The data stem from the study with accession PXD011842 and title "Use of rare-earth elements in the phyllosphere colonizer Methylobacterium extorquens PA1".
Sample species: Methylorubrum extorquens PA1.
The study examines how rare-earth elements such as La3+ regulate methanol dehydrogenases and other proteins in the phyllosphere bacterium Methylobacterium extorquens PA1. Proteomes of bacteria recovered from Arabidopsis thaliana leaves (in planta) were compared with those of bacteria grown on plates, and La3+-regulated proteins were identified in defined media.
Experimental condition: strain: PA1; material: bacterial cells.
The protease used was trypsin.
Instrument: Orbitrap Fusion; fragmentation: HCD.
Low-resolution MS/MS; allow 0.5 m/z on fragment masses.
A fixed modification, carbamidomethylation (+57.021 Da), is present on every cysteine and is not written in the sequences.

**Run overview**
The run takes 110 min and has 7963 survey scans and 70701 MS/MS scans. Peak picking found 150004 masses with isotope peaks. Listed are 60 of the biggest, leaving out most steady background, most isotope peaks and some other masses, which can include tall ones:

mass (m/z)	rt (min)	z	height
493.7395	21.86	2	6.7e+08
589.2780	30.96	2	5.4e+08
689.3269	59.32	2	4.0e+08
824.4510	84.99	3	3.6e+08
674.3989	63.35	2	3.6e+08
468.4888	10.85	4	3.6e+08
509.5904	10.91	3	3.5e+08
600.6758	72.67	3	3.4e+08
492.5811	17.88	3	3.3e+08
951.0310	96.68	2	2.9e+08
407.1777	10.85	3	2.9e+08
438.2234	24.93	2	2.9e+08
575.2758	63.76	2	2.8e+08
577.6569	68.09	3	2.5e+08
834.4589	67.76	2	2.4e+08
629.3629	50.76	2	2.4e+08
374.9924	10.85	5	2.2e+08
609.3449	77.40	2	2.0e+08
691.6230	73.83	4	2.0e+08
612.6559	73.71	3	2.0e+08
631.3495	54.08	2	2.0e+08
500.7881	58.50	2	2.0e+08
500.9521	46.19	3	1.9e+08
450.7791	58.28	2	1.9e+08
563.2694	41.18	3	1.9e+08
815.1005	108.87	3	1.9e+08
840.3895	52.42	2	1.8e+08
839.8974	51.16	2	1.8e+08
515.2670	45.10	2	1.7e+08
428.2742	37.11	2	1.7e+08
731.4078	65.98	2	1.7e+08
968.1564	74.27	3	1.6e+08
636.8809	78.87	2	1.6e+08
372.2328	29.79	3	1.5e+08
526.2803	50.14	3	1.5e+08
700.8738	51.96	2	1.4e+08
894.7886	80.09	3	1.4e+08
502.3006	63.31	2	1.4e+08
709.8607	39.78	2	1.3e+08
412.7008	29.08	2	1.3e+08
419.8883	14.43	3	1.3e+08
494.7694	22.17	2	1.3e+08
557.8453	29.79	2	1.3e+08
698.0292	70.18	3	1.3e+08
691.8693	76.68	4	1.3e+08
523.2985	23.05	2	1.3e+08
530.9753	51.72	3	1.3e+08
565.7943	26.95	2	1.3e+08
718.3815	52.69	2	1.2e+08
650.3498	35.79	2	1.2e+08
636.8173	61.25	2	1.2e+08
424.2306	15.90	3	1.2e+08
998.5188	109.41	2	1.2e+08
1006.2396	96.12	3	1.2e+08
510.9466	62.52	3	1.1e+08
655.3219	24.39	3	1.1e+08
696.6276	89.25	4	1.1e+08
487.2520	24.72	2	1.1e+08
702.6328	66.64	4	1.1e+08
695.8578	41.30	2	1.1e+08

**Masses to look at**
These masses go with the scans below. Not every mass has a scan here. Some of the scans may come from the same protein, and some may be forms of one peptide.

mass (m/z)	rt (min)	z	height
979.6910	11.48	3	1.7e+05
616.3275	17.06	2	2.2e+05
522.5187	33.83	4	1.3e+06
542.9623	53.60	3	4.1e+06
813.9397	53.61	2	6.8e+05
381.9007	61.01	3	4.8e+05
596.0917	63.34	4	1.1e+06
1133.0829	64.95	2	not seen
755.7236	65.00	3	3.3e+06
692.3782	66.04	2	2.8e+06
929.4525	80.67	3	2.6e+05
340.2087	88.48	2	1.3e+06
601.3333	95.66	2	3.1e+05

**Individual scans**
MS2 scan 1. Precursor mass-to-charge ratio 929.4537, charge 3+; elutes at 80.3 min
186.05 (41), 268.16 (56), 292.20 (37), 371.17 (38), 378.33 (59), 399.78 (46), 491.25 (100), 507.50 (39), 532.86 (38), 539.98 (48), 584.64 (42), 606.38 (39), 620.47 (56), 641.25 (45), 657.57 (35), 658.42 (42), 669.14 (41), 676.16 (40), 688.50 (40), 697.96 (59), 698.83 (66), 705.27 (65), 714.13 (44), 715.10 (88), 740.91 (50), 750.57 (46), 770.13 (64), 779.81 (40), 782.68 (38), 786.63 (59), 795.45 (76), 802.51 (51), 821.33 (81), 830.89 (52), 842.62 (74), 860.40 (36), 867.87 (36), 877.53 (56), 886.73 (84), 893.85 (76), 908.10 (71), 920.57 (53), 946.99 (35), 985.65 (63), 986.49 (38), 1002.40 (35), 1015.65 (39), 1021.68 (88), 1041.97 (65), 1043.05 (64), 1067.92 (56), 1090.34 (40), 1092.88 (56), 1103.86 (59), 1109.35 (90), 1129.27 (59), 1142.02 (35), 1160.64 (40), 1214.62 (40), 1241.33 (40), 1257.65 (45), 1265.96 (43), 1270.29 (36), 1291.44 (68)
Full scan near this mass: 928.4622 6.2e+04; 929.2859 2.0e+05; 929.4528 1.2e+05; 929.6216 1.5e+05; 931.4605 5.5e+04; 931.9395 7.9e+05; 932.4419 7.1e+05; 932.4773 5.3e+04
Fragment annotation: no ion series assigned
Assignment: unknown

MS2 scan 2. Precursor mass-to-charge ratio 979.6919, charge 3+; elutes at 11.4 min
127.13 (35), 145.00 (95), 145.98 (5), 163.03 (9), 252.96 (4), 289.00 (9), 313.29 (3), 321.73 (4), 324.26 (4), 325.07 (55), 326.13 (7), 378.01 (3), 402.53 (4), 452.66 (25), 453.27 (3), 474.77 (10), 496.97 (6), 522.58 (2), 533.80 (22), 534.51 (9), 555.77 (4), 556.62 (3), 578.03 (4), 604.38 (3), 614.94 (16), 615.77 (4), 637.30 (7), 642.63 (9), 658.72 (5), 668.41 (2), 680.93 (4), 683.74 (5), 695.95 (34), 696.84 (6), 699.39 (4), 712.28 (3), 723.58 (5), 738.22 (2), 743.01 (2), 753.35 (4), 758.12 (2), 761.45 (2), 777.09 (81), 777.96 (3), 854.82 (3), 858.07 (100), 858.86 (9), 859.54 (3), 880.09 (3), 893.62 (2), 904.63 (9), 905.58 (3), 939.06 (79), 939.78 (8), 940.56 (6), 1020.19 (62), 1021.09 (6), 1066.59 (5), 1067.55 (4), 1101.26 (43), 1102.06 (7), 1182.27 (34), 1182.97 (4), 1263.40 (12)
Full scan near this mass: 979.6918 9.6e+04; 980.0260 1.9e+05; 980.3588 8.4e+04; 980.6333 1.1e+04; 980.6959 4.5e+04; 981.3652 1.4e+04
Fragment annotation: no ion series assigned
Assignment: no reliable match

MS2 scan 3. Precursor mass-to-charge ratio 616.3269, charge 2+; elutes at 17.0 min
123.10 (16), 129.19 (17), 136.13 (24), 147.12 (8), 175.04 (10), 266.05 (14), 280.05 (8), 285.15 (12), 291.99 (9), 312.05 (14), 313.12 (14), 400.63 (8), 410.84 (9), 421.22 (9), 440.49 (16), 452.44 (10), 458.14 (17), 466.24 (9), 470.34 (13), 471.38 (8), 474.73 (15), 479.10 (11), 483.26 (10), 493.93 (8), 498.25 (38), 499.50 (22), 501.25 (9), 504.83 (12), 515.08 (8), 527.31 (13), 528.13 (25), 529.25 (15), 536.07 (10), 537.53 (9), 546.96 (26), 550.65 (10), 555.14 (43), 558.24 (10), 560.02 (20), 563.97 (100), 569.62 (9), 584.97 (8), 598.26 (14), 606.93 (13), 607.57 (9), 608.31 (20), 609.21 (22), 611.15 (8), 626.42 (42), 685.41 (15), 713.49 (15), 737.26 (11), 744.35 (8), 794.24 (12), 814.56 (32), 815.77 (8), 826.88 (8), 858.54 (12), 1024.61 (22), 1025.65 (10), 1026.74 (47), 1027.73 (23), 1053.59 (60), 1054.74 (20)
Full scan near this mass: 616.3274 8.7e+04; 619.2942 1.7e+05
Fragment annotation: no ion series assigned
Assignment: no reliable match

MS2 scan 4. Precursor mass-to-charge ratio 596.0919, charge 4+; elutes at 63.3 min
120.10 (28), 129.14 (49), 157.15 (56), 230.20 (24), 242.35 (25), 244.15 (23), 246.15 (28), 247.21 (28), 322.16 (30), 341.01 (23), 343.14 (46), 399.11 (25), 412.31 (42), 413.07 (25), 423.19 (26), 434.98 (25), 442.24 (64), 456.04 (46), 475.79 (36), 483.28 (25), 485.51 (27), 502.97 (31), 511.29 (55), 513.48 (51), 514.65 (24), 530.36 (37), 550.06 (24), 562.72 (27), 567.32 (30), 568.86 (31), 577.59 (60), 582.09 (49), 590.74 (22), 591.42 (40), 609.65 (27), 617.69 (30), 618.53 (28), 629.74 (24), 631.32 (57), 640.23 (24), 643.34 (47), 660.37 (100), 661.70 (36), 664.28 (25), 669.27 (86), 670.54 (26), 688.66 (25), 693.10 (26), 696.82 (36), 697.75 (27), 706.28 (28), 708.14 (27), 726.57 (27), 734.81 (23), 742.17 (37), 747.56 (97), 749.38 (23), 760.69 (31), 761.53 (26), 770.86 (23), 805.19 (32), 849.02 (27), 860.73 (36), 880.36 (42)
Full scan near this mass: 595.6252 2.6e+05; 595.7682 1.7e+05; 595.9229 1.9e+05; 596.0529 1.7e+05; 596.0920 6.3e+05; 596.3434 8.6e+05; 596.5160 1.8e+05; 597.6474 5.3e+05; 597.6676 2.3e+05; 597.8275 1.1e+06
Fragment annotation:
246.15  y2
442.24  y4
513.48  y5
660.37  y6
747.56  y7
860.73  y8
742.17  y21³⁺
669.27  b7
129.14  y1-H2O
749.38  b8-NH3
688.66  b14-H2O²⁺
120.10  imm. F
Assignment: ASPDKAVPLSKGEIQLSFAPVVK
Match confidence: high
Next best: nothing close

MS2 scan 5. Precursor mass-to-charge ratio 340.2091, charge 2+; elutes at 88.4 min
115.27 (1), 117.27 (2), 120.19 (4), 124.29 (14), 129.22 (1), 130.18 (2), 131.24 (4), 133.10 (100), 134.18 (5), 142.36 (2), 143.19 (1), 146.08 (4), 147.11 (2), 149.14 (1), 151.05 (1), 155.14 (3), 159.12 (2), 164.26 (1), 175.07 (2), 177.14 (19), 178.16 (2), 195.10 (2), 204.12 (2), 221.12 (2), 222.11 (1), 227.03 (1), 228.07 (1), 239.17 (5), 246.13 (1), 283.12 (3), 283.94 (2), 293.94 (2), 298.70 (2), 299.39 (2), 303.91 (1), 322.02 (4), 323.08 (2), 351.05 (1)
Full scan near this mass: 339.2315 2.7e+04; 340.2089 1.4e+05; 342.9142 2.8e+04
Fragment annotation: no ion series assigned
Assignment: unknown

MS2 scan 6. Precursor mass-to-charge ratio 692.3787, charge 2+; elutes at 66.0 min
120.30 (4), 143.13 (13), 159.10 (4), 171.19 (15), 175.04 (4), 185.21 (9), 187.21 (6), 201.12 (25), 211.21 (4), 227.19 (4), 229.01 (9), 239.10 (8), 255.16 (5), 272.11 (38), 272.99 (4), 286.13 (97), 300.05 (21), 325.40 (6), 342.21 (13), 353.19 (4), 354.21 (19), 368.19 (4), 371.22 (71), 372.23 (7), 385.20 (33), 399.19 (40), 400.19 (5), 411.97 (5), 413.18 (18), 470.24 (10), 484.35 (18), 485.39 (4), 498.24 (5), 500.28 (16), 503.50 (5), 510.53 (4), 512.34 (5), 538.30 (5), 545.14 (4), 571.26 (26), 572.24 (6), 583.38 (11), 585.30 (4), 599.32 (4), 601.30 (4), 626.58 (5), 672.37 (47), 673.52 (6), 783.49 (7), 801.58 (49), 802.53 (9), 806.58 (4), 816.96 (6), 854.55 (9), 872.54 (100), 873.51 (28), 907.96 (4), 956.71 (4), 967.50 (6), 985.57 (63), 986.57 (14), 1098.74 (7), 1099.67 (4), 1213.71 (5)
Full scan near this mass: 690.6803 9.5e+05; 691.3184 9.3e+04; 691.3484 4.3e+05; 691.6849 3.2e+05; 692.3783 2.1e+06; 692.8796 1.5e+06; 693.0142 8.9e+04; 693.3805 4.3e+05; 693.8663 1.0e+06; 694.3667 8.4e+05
Fragment annotation:
175.04  y1
272.11  y2
385.20  y3
500.28  y4
571.26  y5
672.37  y6
801.58  y7
872.54  y8
985.57  y9
1098.74  y10
1213.71  y11
171.19  b2
286.13  b3
399.19  b4
512.34  b5
583.38  b6
255.16  y2-NH3
368.19  y3-NH3
783.49  y7-H2O
967.50  y9-H2O
143.13  a2
371.22  a4
484.35  a5
400.19  b4 isotope
572.24  y5 isotope
673.52  y6 isotope
802.53  y7 isotope
873.51  y8 isotope
986.57  y9 isotope
1099.67  y10 isotope
Assignment: VADIIAETADIPR
Match confidence: high
Next best: nothing close

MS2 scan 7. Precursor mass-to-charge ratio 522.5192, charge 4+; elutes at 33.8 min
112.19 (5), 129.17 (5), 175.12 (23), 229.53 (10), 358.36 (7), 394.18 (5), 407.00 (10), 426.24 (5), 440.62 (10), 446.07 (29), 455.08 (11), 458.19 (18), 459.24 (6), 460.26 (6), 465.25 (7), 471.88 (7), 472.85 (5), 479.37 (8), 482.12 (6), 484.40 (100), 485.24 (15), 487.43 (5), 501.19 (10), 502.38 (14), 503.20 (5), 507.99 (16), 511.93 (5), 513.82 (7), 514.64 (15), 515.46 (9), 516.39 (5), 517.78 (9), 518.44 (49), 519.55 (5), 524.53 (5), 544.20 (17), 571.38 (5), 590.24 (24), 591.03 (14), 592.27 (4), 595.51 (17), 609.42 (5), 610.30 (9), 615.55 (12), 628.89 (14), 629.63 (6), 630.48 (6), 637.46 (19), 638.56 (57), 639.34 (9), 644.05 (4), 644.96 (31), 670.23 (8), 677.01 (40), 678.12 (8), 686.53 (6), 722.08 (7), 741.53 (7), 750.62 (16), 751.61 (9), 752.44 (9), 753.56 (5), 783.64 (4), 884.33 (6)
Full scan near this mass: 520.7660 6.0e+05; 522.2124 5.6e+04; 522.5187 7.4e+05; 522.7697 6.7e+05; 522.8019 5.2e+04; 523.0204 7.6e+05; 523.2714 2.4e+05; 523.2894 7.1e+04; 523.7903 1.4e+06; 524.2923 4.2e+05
Fragment annotation:
175.12  y1
458.19  y4
229.53  y4²⁺
571.38  y5
358.36  y7²⁺
590.24  y12²⁺
484.40  y14³⁺
637.46  b5
752.44  b6
455.08  b7²⁺
544.20  b15³⁺
129.17  a1
407.00  y8²⁺ or b10³⁺
595.51  y17³⁺ or b17³⁺
610.30  y6-H2O or b10²⁺
638.56  b11²⁺ or b18³⁺
518.44  parent-H2O⁴⁺
459.24  y4 isotope
753.56  b6 isotope
Assignment: RFFGEDRPGRGPSGLPGER
Match confidence: high
Next best: nothing close

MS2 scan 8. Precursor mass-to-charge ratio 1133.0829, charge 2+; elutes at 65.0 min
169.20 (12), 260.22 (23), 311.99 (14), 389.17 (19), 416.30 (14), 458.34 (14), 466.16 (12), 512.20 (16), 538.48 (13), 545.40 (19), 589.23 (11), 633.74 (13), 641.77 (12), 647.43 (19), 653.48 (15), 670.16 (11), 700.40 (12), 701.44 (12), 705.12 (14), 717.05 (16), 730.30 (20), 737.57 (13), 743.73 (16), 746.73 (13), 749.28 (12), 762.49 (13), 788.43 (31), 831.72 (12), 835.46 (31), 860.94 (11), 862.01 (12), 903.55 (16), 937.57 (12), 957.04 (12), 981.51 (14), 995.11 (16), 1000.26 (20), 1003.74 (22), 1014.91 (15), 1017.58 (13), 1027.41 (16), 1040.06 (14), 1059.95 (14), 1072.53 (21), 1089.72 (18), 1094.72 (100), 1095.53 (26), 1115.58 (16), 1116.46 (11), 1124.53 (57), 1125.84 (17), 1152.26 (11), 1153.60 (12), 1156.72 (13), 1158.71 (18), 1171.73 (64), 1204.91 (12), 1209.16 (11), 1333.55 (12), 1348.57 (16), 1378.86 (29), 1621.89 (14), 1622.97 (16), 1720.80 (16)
Fragment annotation:
1094.72  y9
1378.86  y12
1621.89  y14
1720.80  y15
1040.06  y18²⁺
416.30  b3
545.40  b4
1072.53  b9
1171.73  b10
1003.74  b17²⁺
1153.60  b10-H2O
730.30  a6
260.22  y2 or a2
1124.53  parent-H2O²⁺
1095.53  y9 isotope
1622.97  y14 isotope
Assignment: WTQEVNEGKVPAEQYFVLK
Match confidence: high
Next best: nothing close

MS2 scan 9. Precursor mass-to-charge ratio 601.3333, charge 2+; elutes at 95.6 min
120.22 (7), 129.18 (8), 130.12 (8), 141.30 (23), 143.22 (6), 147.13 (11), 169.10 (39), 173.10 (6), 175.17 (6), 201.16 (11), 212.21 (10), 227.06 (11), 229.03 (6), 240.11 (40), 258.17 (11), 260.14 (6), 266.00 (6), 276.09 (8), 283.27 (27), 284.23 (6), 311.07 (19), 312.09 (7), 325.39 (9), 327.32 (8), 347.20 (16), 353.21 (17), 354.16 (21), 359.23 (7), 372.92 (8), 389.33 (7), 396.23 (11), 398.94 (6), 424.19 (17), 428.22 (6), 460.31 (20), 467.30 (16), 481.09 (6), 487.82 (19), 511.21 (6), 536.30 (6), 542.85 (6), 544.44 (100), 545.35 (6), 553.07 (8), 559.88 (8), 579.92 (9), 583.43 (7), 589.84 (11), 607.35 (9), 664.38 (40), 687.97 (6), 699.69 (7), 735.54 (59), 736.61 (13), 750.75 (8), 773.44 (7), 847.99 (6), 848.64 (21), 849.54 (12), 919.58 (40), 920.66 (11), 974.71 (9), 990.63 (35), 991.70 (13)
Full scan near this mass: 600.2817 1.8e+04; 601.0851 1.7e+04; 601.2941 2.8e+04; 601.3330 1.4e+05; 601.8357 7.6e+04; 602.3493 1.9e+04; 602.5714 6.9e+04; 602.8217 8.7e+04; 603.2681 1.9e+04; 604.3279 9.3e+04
Fragment annotation:
147.13  y1
276.09  y2
347.20  y3
460.31  y4
607.35  y5
664.38  y6
735.54  y7
848.64  y8
919.58  y9
990.63  y10
544.44  y11²⁺
212.21  b2
283.27  b3
354.16  b4
467.30  b5
129.18  y1-H2O
258.17  y2-H2O
120.22  imm. F
736.61  y7 isotope
849.54  y8 isotope
920.66  y9 isotope
991.70  y10 isotope
Assignment: (+43.01)-APAALAGFIAEK
Match confidence: fairly high
Next best: nothing close

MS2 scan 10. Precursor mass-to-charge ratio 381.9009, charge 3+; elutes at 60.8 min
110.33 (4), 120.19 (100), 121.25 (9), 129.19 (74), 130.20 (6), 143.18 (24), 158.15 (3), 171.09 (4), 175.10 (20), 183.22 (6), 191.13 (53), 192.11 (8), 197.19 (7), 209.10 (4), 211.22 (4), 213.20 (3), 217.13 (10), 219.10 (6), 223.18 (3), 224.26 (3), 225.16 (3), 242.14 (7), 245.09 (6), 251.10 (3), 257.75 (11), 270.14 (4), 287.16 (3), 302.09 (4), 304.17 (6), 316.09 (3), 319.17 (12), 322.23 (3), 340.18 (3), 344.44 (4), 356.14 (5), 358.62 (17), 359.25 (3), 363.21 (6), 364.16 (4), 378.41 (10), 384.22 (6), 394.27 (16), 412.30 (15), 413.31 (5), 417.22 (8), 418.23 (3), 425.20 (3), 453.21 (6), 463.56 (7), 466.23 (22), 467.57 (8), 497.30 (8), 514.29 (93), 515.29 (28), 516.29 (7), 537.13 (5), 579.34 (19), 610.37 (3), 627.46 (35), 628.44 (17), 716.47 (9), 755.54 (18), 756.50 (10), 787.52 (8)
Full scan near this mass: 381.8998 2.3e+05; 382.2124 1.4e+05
Fragment annotation:
175.10  y1
304.17  y2
417.22  y3
514.29  y4
257.75  y4²⁺
627.46  y5
755.54  y6
378.41  y6²⁺
463.56  y8²⁺
358.62  y9³⁺
219.10  b2
158.15  y1-NH3
287.16  y2-NH3
497.30  y4-NH3
191.13  a2
120.19  imm. F
418.23  y3 isotope
515.29  y4 isotope
628.44  y5 isotope
756.50  y6 isotope
Assignment: AFGIKLPLER
Match confidence: high
Next best: nothing close

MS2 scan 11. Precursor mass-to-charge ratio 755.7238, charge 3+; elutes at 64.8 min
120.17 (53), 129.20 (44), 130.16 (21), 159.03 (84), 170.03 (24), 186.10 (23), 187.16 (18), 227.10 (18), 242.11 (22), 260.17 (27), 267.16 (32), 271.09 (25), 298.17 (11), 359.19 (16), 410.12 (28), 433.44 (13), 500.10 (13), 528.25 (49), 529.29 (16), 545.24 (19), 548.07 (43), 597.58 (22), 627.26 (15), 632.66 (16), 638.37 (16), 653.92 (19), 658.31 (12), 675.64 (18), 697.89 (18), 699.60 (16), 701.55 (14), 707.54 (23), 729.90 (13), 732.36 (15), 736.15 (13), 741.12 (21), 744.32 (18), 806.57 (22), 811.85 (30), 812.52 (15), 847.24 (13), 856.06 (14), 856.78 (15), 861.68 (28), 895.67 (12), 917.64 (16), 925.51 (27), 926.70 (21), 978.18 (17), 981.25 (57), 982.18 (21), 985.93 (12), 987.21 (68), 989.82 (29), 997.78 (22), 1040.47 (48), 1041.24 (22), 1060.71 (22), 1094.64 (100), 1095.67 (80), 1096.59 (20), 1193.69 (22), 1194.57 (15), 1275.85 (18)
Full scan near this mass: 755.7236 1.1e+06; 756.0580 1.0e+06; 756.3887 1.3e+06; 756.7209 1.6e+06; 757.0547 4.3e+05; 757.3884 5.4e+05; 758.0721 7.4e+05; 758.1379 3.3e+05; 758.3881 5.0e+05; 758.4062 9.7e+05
The same neutral mass as scan 8, at another charge and at about the same time. Recurring here: scan 8's b4, y9 and y18²⁺.
Fragment annotation:
359.19  y3
997.78  y8
1094.64  y9
548.07  y9²⁺
1193.69  y10
597.58  y10²⁺
811.85  y14²⁺
925.51  y16²⁺
989.82  y17²⁺
1040.47  y18²⁺
545.24  b4
129.20  y1-H2O
627.26  b5-NH3
260.17  y2 or a2
120.17  imm. F
159.03  imm. W
1095.67  y9 isotope
1194.57  y10 isotope
Assignment: WTQEVNEGKVPAEQYFVLK
Match confidence: high
Next best: nothing close

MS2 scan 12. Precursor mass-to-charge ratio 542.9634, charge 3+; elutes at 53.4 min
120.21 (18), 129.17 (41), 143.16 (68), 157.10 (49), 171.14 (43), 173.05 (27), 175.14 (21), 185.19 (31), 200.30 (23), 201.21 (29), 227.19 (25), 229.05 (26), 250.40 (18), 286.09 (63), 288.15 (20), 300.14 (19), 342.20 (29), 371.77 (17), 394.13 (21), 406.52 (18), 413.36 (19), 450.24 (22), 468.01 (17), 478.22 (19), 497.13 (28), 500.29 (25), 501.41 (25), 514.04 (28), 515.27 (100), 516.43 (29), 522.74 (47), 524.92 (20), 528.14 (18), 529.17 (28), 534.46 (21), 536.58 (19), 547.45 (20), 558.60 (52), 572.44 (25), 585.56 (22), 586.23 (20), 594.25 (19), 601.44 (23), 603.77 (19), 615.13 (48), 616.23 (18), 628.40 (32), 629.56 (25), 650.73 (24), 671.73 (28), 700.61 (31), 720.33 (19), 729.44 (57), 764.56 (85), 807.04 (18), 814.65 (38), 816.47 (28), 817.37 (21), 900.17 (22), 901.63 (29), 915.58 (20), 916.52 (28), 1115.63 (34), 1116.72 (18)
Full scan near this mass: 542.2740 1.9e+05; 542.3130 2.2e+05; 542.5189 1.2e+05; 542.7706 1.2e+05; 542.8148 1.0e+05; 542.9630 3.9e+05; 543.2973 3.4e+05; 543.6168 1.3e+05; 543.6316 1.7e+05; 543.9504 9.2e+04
Against scan 6, the neutral mass is about 243.13 Da heavier. The peaks in common include scan 6's b2 and b3. Moved by the same mass: that scan's y2 to 515.27 (y4 here), y3 to 628.40 (y5 here), y5 to 814.65 (y7 here), y6 to 915.58 (y8 here), y8 to 1115.63 (y10 here).
Fragment annotation:
515.27  y4
628.40  y5
814.65  y7
915.58  y8
522.74  y9²⁺
1115.63  y10
558.60  y10²⁺
615.13  y11²⁺
671.73  y12²⁺
764.56  y14²⁺
171.14  b2
286.09  b3
500.29  b10²⁺
129.17  y1-H2O
143.16  a2
516.43  y4 isotope
1116.72  y10 isotope
Assignment: VADIIAETADIPRDK
Match confidence: high
Next best: nothing close

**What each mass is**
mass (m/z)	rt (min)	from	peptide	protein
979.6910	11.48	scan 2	unknown	-
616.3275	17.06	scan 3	unknown	-
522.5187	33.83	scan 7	RFFGEDRPGRGPSGLPGER	DegQ family serine endoprotease (A0A1P8QUM7)
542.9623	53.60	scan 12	VADIIAETADIPRDK	acpXL
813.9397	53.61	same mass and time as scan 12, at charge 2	VADIIAETADIPRDK	acpXL
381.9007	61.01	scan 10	AFGIKLPLER	acpXL
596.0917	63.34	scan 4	ASPDKAVPLSKGEIQLSFAPVVK	DegQ family serine endoprotease (A0A1P8QUM7)
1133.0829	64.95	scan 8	WTQEVNEGKVPAEQYFVLK	acpXL
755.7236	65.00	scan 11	WTQEVNEGKVPAEQYFVLK	acpXL
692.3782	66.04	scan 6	VADIIAETADIPR	acpXL
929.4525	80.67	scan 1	unknown	-
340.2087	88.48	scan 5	unknown	-
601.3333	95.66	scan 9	(+43.01)-APAALAGFIAEK	ribE

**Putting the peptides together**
- Scans 4 and 7: 2 peptides of DegQ family serine endoprotease (KEC54_12565, A0A1P8QUM7, Methylorubrum extorquens). These scans cover residues 37-59 and 89-107 of its 488 residues.
- Scans 6, 8, 10, 11 and 12: 4 peptides of Acyl carrier protein (acpXL, A0A1S1P5J8, Methylorubrum extorquens). These scans cover residues 11-25 and 53-81 of its 98 residues.